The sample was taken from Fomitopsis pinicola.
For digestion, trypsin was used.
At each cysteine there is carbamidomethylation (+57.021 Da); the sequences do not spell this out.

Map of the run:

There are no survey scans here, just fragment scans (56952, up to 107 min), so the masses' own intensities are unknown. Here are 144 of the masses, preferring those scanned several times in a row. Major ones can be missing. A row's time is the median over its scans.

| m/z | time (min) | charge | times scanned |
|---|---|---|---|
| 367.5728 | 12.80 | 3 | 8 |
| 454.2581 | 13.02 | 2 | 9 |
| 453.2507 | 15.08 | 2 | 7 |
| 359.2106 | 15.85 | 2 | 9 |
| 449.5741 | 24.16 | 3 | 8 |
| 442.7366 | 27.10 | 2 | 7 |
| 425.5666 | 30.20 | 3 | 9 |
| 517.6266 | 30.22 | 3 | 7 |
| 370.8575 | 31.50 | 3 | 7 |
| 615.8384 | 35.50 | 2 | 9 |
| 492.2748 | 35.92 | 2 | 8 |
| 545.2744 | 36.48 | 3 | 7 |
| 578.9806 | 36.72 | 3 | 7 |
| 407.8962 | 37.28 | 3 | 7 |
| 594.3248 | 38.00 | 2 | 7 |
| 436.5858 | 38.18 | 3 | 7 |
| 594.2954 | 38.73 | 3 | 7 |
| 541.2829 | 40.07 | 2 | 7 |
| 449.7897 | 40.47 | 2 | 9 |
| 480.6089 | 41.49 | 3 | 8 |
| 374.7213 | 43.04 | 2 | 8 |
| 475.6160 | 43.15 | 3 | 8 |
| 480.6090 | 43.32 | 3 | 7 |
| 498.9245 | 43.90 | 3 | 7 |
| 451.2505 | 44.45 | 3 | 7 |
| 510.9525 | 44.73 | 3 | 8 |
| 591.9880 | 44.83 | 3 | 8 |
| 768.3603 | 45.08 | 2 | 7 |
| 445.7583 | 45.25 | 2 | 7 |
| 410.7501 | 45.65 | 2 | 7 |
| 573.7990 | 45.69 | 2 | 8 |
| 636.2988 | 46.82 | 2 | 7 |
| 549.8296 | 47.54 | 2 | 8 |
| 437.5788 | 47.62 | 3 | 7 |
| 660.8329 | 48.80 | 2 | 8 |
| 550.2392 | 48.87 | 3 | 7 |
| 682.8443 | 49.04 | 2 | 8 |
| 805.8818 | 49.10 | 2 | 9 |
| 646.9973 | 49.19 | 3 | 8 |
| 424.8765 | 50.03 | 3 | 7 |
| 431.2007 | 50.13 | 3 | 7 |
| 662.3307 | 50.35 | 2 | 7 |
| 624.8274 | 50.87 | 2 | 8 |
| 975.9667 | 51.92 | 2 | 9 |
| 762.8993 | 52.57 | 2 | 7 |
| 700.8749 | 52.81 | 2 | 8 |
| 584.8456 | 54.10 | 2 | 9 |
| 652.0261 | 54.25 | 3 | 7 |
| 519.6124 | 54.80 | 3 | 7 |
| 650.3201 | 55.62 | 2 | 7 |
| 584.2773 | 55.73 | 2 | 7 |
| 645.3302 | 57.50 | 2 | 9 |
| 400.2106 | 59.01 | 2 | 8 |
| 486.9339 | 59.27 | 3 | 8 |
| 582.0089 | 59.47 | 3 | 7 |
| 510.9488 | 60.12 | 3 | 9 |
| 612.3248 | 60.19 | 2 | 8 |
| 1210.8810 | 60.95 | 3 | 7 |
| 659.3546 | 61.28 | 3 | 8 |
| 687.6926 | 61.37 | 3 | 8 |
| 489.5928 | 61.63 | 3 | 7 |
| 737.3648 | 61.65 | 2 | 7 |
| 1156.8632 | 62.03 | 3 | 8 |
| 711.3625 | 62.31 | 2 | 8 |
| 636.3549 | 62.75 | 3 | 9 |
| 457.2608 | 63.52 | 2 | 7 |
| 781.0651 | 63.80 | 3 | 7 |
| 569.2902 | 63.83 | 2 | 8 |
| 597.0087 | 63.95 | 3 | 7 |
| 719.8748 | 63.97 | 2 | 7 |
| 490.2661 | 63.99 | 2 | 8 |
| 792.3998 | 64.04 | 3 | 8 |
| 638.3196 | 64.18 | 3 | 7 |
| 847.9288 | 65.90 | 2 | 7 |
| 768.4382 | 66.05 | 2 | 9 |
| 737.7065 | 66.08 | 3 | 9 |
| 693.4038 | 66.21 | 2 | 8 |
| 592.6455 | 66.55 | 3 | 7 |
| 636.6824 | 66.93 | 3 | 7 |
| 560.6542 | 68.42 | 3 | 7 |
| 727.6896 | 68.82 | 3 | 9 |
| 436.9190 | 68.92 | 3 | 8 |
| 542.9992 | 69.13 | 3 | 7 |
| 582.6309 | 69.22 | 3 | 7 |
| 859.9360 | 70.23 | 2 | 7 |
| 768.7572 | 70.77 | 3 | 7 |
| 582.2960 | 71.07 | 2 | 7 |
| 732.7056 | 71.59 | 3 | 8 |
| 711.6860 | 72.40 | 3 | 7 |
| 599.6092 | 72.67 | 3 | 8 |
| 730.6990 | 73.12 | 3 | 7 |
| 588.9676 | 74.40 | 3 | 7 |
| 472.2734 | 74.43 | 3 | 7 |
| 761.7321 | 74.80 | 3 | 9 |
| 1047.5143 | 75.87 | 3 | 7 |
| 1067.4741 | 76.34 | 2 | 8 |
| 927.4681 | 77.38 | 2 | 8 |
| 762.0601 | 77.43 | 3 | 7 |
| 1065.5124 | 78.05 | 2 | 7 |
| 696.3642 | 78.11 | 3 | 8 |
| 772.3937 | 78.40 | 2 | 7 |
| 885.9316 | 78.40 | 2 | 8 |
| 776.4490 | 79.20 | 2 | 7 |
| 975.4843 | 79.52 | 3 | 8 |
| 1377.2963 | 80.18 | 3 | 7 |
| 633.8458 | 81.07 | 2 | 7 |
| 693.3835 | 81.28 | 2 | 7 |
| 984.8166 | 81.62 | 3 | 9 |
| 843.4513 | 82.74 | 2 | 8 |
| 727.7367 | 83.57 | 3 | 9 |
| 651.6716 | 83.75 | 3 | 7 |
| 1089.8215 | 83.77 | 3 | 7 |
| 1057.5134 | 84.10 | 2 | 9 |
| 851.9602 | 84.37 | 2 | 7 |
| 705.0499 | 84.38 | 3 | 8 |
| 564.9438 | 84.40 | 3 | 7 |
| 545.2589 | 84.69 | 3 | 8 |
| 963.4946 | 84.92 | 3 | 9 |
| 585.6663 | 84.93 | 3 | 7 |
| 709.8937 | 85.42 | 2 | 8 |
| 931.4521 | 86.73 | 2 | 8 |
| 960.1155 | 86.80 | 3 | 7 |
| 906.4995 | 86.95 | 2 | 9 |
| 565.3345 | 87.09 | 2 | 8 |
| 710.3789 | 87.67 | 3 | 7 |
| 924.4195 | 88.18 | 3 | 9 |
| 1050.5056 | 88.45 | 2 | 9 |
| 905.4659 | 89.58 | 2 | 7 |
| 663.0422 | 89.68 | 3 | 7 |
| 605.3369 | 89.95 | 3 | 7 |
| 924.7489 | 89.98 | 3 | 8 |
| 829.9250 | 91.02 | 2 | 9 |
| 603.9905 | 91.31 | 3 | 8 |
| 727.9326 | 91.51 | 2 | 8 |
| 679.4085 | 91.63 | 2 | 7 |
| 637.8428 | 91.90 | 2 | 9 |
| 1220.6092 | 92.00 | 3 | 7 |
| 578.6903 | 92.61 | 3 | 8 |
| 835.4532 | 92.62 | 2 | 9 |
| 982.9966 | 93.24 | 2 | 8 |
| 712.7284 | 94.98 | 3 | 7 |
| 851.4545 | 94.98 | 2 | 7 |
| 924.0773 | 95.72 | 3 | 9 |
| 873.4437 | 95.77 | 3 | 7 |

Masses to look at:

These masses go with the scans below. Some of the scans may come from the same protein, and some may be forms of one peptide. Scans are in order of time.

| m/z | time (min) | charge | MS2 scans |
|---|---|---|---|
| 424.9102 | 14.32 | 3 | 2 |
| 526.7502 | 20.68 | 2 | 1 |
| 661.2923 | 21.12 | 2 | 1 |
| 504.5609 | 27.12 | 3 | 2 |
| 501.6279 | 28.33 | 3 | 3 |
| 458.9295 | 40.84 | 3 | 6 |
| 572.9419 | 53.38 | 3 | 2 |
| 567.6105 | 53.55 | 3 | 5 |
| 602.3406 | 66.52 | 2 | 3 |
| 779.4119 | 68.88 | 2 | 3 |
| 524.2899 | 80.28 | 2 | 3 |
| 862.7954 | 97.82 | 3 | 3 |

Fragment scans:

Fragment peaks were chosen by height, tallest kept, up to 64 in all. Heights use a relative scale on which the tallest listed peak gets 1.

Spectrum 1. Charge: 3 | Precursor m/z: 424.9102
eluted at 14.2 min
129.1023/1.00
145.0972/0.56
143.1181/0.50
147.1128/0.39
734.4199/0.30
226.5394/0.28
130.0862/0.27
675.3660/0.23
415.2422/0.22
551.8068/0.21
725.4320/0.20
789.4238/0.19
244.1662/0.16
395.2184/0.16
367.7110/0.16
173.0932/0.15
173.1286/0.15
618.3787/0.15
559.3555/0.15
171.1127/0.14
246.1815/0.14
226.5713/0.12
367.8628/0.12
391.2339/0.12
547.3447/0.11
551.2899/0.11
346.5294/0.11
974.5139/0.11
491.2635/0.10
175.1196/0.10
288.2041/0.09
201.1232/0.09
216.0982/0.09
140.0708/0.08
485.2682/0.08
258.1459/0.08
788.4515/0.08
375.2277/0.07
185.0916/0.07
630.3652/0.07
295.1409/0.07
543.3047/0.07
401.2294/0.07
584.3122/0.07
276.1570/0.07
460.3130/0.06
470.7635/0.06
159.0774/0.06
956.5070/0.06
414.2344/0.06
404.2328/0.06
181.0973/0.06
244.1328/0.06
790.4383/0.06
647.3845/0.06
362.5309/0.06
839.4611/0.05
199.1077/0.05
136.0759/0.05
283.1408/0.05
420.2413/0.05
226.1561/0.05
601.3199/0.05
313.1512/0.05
Peptide call: AVKDALGDKVEK
Match confidence: 99%
Alternatives: none
From: Histidine kinase/HSP90-like ATPase domain-containing protein (FOMPIDRAFT_1109676, S8EQ62, Fomitopsis schrenkii)
Labelled peaks:
ion	m/z
y1-H2O	129.1023
y1-NH3	130.0862
a2	143.1181
y1	147.1128
b2	171.1127
b4-NH3²⁺	199.1077
y2-H2O	258.1459
y2	276.1570
y3	375.2277
y11³⁺	401.2294
b4	414.2344
b5	485.2682
y10²⁺	551.8068
y5-NH3	601.3199
y6	675.3660
y7	788.4515
y9-H2O	956.5070
y9	974.5139

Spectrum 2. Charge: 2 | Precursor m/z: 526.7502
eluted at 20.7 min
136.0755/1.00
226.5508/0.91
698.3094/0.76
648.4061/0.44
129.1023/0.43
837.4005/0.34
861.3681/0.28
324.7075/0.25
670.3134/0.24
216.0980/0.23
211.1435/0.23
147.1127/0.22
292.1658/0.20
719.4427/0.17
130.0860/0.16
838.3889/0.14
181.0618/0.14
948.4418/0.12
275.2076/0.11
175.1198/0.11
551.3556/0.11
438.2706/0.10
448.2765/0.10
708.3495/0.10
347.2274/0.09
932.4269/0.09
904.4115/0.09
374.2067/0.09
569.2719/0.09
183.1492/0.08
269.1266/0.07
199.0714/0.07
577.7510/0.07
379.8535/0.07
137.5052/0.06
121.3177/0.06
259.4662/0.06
Peptide call: SQEEMTSLK
Match confidence: 99%
Alternatives: none
From: Histidine kinase/HSP90-like ATPase domain-containing protein (FOMPIDRAFT_1109676, S8EQ62, Fomitopsis schrenkii)
Labelled peaks:
ion	m/z
y1-H2O	129.1023
y1-NH3	130.0860
y1	147.1127
b2-NH3	199.0714
b2	216.0980
y3	347.2274
y4	448.2765
y7	837.4005
y8-NH3	948.4418
Likely interfering peptide: ERPEGEYAPLYKK (3+), giving y2 275.2076, y3 438.2706, y4 551.3556, y5 648.4061, b6 698.3094, y6 719.4427, b7 861.3681

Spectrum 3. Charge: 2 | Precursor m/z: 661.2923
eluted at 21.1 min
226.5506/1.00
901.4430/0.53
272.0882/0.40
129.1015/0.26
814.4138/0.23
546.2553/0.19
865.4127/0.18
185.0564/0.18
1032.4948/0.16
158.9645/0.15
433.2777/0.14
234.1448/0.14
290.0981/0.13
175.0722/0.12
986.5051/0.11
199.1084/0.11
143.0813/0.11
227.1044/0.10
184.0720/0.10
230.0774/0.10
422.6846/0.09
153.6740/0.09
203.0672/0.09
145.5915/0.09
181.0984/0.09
Peptide call: DSSMSSYMASKK
Match confidence: 90%
Alternatives: none
From: Histidine kinase/HSP90-like ATPase domain-containing protein (FOMPIDRAFT_1109676, S8EQ62, Fomitopsis schrenkii)
Labelled peaks:
ion	m/z
y1-H2O	129.1015
a2	175.0722
b2-H2O	185.0564
b2	203.0672
b3-H2O	272.0882
b3	290.0981
y4	433.2777
y7	814.4138
y8	901.4430
y9	1032.4948

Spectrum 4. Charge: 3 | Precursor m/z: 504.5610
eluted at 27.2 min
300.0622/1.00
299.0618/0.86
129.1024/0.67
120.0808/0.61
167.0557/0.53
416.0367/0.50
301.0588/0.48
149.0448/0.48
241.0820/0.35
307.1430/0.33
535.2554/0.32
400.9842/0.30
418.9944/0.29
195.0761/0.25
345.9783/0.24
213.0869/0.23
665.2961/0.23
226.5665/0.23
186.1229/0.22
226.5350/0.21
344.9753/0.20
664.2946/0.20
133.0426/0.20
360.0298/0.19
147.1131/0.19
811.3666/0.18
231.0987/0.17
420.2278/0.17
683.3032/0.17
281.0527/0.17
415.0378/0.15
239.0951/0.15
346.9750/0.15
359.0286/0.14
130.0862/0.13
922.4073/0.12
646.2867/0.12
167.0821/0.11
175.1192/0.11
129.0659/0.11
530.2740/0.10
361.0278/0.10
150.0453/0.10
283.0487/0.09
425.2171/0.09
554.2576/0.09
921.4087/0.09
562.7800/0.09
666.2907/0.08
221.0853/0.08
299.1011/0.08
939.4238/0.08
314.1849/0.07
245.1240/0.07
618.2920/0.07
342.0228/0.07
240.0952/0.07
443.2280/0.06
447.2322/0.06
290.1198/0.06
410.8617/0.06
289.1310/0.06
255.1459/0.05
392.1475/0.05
Peptide call: EEEGKQFEDLCK
Match confidence: 99%
Alternatives: none
From: Histidine kinase/HSP90-like ATPase domain-containing protein (FOMPIDRAFT_1109676, S8EQ62, Fomitopsis schrenkii)
Labelled peaks:
ion	m/z
F immonium	120.0808
y1-H2O	129.1024
y1-NH3	130.0862
C(cam) immonium	133.0426
y1	147.1131
a2	231.0987
b2-H2O	241.0820
y2-H2O	289.1310
y2-NH3	290.1198
y2	307.1430
GKQ internal	314.1849
FED internal	392.1475
y3	420.2278
EGKQ internal	443.2280
y4	535.2554
y9-NH3²⁺	554.2576
y9²⁺	562.7800
y10-H2O²⁺	618.2920
y5-H2O	646.2867
y5	664.2946
b6-H2O	683.3032
y6	811.3666
y7-H2O	921.4087
y7-NH3	922.4073
y7	939.4238

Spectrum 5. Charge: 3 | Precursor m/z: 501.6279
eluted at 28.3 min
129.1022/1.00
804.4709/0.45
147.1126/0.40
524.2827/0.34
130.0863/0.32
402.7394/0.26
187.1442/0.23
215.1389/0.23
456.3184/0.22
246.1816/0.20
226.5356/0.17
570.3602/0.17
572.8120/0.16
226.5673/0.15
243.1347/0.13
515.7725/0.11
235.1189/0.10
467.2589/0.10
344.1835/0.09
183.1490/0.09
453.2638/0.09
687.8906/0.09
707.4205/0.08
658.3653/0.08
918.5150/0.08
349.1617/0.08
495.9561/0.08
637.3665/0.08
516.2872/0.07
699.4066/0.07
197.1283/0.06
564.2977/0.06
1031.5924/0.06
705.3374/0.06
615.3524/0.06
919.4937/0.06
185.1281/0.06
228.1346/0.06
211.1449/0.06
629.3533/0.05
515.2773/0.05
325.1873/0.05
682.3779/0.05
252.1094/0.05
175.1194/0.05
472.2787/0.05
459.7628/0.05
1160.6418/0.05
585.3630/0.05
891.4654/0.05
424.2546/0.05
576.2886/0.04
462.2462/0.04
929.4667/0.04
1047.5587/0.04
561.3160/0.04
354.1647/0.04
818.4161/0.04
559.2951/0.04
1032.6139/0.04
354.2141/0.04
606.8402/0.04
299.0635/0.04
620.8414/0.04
Peptide call: KTLELNPHNPIVK
Match confidence: 99%
Alternatives: none
From: Histidine kinase/HSP90-like ATPase domain-containing protein (FOMPIDRAFT_1109676, S8EQ62, Fomitopsis schrenkii)
Labelled peaks:
ion	m/z
y1-H2O	129.1022
y1-NH3	130.0863
y1	147.1126
PI-CO internal	183.1490
TL-CO internal	187.1442
TL-H2O internal	197.1283
PI internal	211.1449
TL internal	215.1389
LN internal	228.1346
PH internal	235.1189
LE internal	243.1347
y2	246.1816
HN internal	252.1094
LNP internal	325.1873
TLE internal	344.1835
NPH internal	349.1617
y6²⁺	354.2141
y7²⁺	402.7394
NPIV internal	424.2546
y4	456.3184
y8²⁺	459.7628
LNPH internal	462.2462
b8²⁺	467.2589
b4	472.2787
precursor-NH3³⁺	495.9561
b9-H2O²⁺	515.2773
b9-NH3²⁺	515.7725
b9²⁺	524.2827
PHNPI internal	559.2951
b10-NH3²⁺	564.2977
y5	570.3602
b10²⁺	572.8120
b5	585.3630
b11-NH3²⁺	620.8414
b11²⁺	629.3533
y11²⁺	637.3665
PHNPIV internal	658.3653
b6-NH3	682.3779
y12²⁺	687.8906
b6	699.4066
y6	707.4205
y7	804.4709
y8	918.5150
y9	1031.5924
b9	1047.5587
y10	1160.6418

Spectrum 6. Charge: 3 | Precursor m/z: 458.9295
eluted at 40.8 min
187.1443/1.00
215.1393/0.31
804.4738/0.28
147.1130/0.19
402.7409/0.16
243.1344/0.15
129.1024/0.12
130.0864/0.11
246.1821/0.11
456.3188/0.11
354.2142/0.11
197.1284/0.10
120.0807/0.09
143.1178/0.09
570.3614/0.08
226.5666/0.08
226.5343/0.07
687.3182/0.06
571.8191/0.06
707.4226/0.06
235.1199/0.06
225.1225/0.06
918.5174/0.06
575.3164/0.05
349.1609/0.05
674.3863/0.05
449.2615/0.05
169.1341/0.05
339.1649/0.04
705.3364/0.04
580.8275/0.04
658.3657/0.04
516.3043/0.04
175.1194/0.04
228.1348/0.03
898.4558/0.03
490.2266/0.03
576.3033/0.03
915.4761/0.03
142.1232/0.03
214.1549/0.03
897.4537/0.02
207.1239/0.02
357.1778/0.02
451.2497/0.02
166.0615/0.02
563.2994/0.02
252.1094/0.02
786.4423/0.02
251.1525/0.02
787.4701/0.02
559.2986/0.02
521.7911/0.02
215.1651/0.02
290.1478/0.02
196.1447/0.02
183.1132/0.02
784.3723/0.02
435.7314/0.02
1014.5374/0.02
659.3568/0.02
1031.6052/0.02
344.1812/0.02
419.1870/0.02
Against scan 5, this peptide measures about 128.10 Da lighter. The peaks in common include scan 5's y4, y5, y6, y6²⁺, y7, y7²⁺, y8 and y9. Moved by the same mass: scan 5's b4 to 344.1812 (b3 here).
Peptide call: TLELNPHNPIVK
Match confidence: 99%
Alternatives: none
From: Histidine kinase/HSP90-like ATPase domain-containing protein (FOMPIDRAFT_1109676, S8EQ62, Fomitopsis schrenkii)
Labelled peaks:
ion	m/z
y1-H2O	129.1024
y1-NH3	130.0864
y1	147.1130
a2	187.1443
b2-H2O	197.1284
PH-CO internal	207.1239
b2	215.1393
LE-H2O internal	225.1225
LN internal	228.1348
PH internal	235.1199
LE internal	243.1344
y2	246.1821
HN internal	252.1094
ELN-H2O internal	339.1649
b3	344.1812
NPH internal	349.1609
y6²⁺	354.2142
ELN internal	357.1778
y7²⁺	402.7409
y8-NH3²⁺	451.2497
y4	456.3188
y9²⁺	516.3043
PHNPI internal	559.2986
y5	570.3614
y10-H2O²⁺	571.8191
y10²⁺	580.8275
PHNPIV internal	658.3657
y6	707.4226
y7	804.4738
y8	918.5174
y9	1031.6052

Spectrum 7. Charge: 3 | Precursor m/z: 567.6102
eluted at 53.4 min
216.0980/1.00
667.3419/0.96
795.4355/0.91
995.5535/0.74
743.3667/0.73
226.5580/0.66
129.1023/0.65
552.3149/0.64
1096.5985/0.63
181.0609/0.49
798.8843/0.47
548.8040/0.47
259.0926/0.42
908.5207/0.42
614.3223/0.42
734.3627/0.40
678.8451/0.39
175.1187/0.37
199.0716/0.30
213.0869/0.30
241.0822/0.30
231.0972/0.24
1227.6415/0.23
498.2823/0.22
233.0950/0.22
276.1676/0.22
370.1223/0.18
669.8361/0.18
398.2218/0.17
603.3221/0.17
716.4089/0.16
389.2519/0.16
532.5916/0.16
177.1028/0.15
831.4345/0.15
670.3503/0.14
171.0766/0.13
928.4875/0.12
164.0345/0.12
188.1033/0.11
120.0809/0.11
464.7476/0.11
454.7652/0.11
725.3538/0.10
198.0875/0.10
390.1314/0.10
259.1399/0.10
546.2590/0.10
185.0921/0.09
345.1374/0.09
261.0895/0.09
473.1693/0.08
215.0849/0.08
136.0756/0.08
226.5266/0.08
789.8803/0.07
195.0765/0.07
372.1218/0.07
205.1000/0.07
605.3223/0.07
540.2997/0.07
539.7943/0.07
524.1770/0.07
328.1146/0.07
Relative to scan 2, this peptide measures about 648.32 Da heavier. Shared peaks include scan 2's b2. Shifted by that mass: that scan's y1 to 795.4355 (y6 here), y3 to 995.5535 (y8 here), y4 to 1096.5985 (y9 here).
Peptide call: SQEEMTSLKDYITR
Match confidence: 99%
Alternatives: none
From: Histidine kinase/HSP90-like ATPase domain-containing protein (FOMPIDRAFT_1109676, S8EQ62, Fomitopsis schrenkii)
Labelled peaks:
ion	m/z
Y immonium	136.0756
y1	175.1187
a2	188.1033
b2-H2O	198.0875
b2-NH3	199.0716
MT-CO internal	205.1000
MT-H2O internal	215.0849
b2	216.0980
EE-CO internal	231.0972
MT internal	233.0950
EE-H2O internal	241.0822
EE internal	259.0926
y2-NH3	259.1399
EM internal	261.0895
y2	276.1676
b3-NH3	328.1146
b3	345.1374
EEM-H2O internal	372.1218
y3	389.2519
EEM internal	390.1314
y6²⁺	398.2218
y7²⁺	454.7652
y8²⁺	498.2823
y9-H2O²⁺	539.7943
y9-H2O²⁺ 13C	540.2997
y9²⁺	548.8040
y4	552.3149
y10-H2O²⁺	605.3223
y10²⁺	614.3223
y5	667.3419
y11-H2O²⁺	669.8361
y11²⁺	678.8451
y12-H2O²⁺	734.3627
y12²⁺	743.3667
y6	795.4355
y13-NH3²⁺	798.8843
y7	908.5207
y8	995.5535
y9	1096.5985
y10	1227.6415
Likely interfering peptide: GFPDLSANGVR (2+), giving y6 603.3221, y7 716.4089, y8 831.4345, y9 928.4875

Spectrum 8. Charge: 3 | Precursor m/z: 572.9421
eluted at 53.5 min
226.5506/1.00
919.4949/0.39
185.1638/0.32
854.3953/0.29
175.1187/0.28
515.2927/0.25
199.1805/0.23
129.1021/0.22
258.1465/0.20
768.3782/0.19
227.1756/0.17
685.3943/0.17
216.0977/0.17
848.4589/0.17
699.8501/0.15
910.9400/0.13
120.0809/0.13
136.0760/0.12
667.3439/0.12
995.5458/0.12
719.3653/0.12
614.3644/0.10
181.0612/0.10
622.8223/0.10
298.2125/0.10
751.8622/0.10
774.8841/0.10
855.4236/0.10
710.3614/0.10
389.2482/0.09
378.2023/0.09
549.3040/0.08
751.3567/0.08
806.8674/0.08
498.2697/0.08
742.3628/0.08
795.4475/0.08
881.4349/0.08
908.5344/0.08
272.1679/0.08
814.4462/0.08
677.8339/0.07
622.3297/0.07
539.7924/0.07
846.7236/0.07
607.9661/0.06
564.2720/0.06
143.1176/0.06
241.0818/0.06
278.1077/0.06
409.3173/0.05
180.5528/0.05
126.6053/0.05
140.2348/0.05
Relative to scan 7, this peptide measures about 16.00 Da heavier. Recurring here: scan 7's b2, y1, y3, y5, y6, y7 and y8. Shifted by that mass, divided by the ion's charge: that scan's y10²⁺ to 622.3297, y12²⁺ to 751.3567.
Peptide call: SQEEM[Oxidation]TSLKDYITR
Match confidence: 99%
Alternatives: none
From: Histidine kinase/HSP90-like ATPase domain-containing protein (FOMPIDRAFT_1109676, S8EQ62, Fomitopsis schrenkii)
Labelled peaks:
ion	m/z
Y immonium	136.0760
y1	175.1187
b2	216.0977
YIT internal	378.2023
y3	389.2482
y9-H2O²⁺	539.7924
y10²⁺	622.3297
y5	667.3439
y11-H2O²⁺	677.8339
y12-CH4SO²⁺	719.3653
y12-H2O²⁺	742.3628
y12²⁺	751.3567
y12²⁺ 13C	751.8622
y6	795.4475
y13-NH3²⁺	806.8674
y7	908.5344
y8	995.5458

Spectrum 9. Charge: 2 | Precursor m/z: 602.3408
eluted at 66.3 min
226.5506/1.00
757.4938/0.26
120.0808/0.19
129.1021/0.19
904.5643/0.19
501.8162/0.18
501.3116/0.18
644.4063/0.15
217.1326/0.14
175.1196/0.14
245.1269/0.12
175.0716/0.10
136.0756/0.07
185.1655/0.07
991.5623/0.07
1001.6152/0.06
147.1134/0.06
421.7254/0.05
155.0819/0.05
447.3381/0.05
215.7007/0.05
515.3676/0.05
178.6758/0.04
Peptide call: DSPFLEVLKR
Match confidence: 99%
Alternatives: none
From: Histidine kinase/HSP90-like ATPase domain-containing protein (FOMPIDRAFT_1109676, S8EQ62, Fomitopsis schrenkii)
Labelled peaks:
ion	m/z
F immonium	120.0808
a2	175.0716
y1	175.1196
y8²⁺	501.3116
y8²⁺ 13C	501.8162
y4	515.3676
y5	644.4063
y6	757.4938
y7	904.5643
y8	1001.6152

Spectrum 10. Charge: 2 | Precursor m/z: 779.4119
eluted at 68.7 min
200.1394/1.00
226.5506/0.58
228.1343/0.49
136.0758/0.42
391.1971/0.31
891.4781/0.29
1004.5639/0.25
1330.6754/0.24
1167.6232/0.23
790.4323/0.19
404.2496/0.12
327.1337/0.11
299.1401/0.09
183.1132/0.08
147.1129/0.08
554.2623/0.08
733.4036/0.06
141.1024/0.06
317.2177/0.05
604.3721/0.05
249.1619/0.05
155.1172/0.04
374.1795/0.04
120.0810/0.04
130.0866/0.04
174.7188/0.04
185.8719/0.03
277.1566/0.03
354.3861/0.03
Peptide call: NIYYLTGESLSAVK
Match confidence: 99%
Alternatives: none
From: Histidine kinase/HSP90-like ATPase domain-containing protein (FOMPIDRAFT_1109676, S8EQ62, Fomitopsis schrenkii)
Labelled peaks:
ion	m/z
y1-NH3	130.0866
Y immonium	136.0758
y1	147.1129
a2	200.1394
b2	228.1343
IY-CO internal	249.1619
IY internal	277.1566
YY-CO internal	299.1401
y3	317.2177
YY internal	327.1337
b3	391.1971
y4	404.2496
b4	554.2623
y6	604.3721
y7	733.4036
y8	790.4323
y9	891.4781
y10	1004.5639
y11	1167.6232
y12	1330.6754

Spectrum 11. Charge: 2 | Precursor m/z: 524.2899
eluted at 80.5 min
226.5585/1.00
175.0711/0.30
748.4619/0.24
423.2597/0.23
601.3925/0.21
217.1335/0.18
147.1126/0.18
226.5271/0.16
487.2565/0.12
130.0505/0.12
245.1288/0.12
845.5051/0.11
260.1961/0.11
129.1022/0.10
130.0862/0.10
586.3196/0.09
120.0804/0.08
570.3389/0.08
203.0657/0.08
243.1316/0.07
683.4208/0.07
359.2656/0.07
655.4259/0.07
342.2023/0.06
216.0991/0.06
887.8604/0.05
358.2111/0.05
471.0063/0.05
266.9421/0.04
Against scan 9, this peptide measures about 156.10 Da lighter. Moved by the same mass, divided by the ion's charge: that scan's y4 to 359.2656 (y3 here), y6 to 601.3925 (y5 here), y7 to 748.4619 (y6 here), y8 to 845.5051 (y7 here), y8²⁺ to 423.2597 (y7²⁺ here).
Peptide call: DSPFLEVLK
Match confidence: 99%
Alternatives: none
From: Histidine kinase/HSP90-like ATPase domain-containing protein (FOMPIDRAFT_1109676, S8EQ62, Fomitopsis schrenkii)
Labelled peaks:
ion	m/z
F immonium	120.0804
y1-H2O	129.1022
y1-NH3	130.0862
y1	147.1126
a2	175.0711
b2	203.0657
PF-CO internal	217.1335
LE internal	243.1316
PF internal	245.1288
y2	260.1961
LEV internal	342.2023
PFL internal	358.2111
y3	359.2656
y7²⁺	423.2597
PFLE internal	487.2565
PFLEV internal	586.3196
y5	601.3925
y6	748.4619
y7	845.5051

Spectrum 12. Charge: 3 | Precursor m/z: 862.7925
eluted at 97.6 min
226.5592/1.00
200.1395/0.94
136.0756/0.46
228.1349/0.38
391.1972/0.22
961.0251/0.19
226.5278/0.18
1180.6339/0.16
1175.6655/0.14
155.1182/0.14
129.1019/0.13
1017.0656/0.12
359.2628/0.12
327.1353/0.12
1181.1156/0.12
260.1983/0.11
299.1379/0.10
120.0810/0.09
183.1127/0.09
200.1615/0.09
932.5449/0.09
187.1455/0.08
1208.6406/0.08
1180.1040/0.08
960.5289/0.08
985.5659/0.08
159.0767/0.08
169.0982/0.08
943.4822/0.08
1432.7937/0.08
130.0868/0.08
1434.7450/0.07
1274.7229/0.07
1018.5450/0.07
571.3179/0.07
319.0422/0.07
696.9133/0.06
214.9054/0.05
Compared with scan 10, the neutral mass is about 1028.55 Da heavier. The peaks in common include that scan's b2 and b3. Shifted by that mass: scan 10's y1 to 1175.6655 (y10 here), y4 to 1432.7937 (y13 here).
Peptide call: NIYYLTGESLSAVKDSPFLEVLK
Match confidence: 90%
Alternatives: none
From: Histidine kinase/HSP90-like ATPase domain-containing protein (FOMPIDRAFT_1109676, S8EQ62, Fomitopsis schrenkii)
Labelled peaks:
ion	m/z
F immonium	120.0810
y1-H2O	129.1019
y1-NH3	130.0868
Y immonium	136.0756
TG internal	159.0767
a2	200.1395
b2	228.1349
y2	260.1983
YY-CO internal	299.1379
YY internal	327.1353
y3	359.2628
b3	391.1972
y8	932.5449
y18²⁺	960.5289
y19²⁺	1017.0656
y10	1175.6655
y21²⁺	1180.1040
y11	1274.7229
y13	1432.7937

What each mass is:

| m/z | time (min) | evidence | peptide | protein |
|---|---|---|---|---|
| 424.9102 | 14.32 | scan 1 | AVKDALGDKVEK | Histidine kinase/HSP90-like ATPase domain-containing protein (S8EQ62) |
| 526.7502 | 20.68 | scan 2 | SQEEMTSLK | Histidine kinase/HSP90-like ATPase domain-containing protein (S8EQ62) |
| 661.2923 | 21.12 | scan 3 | DSSMSSYMASKK | Histidine kinase/HSP90-like ATPase domain-containing protein (S8EQ62) |
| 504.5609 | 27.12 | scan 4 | EEEGKQFEDLCK | Histidine kinase/HSP90-like ATPase domain-containing protein (S8EQ62) |
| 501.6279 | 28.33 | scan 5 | KTLELNPHNPIVK | Histidine kinase/HSP90-like ATPase domain-containing protein (S8EQ62) |
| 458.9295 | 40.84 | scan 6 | TLELNPHNPIVK | Histidine kinase/HSP90-like ATPase domain-containing protein (S8EQ62) |
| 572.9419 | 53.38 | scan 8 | SQEEM[Oxidation]TSLKDYITR | Histidine kinase/HSP90-like ATPase domain-containing protein (S8EQ62) |
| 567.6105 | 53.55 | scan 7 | SQEEMTSLKDYITR | Histidine kinase/HSP90-like ATPase domain-containing protein (S8EQ62) |
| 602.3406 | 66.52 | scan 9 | DSPFLEVLKR | Histidine kinase/HSP90-like ATPase domain-containing protein (S8EQ62) |
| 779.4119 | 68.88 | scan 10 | NIYYLTGESLSAVK | Histidine kinase/HSP90-like ATPase domain-containing protein (S8EQ62) |
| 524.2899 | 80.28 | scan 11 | DSPFLEVLK | Histidine kinase/HSP90-like ATPase domain-containing protein (S8EQ62) |
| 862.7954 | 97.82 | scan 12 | NIYYLTGESLSAVKDSPFLEVLK | Histidine kinase/HSP90-like ATPase domain-containing protein (S8EQ62) |

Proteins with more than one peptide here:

- Scans 1, 2, 3, 4, 5, 6, 7, 8, 9, 10, 11 and 12: 11 peptides of Histidine kinase/HSP90-like ATPase domain-containing protein (FOMPIDRAFT_1109676, S8EQ62, Fomitopsis schrenkii). These scans cover residues 443-456, 463-486, 535-558 and 594-617 of its 702 residues.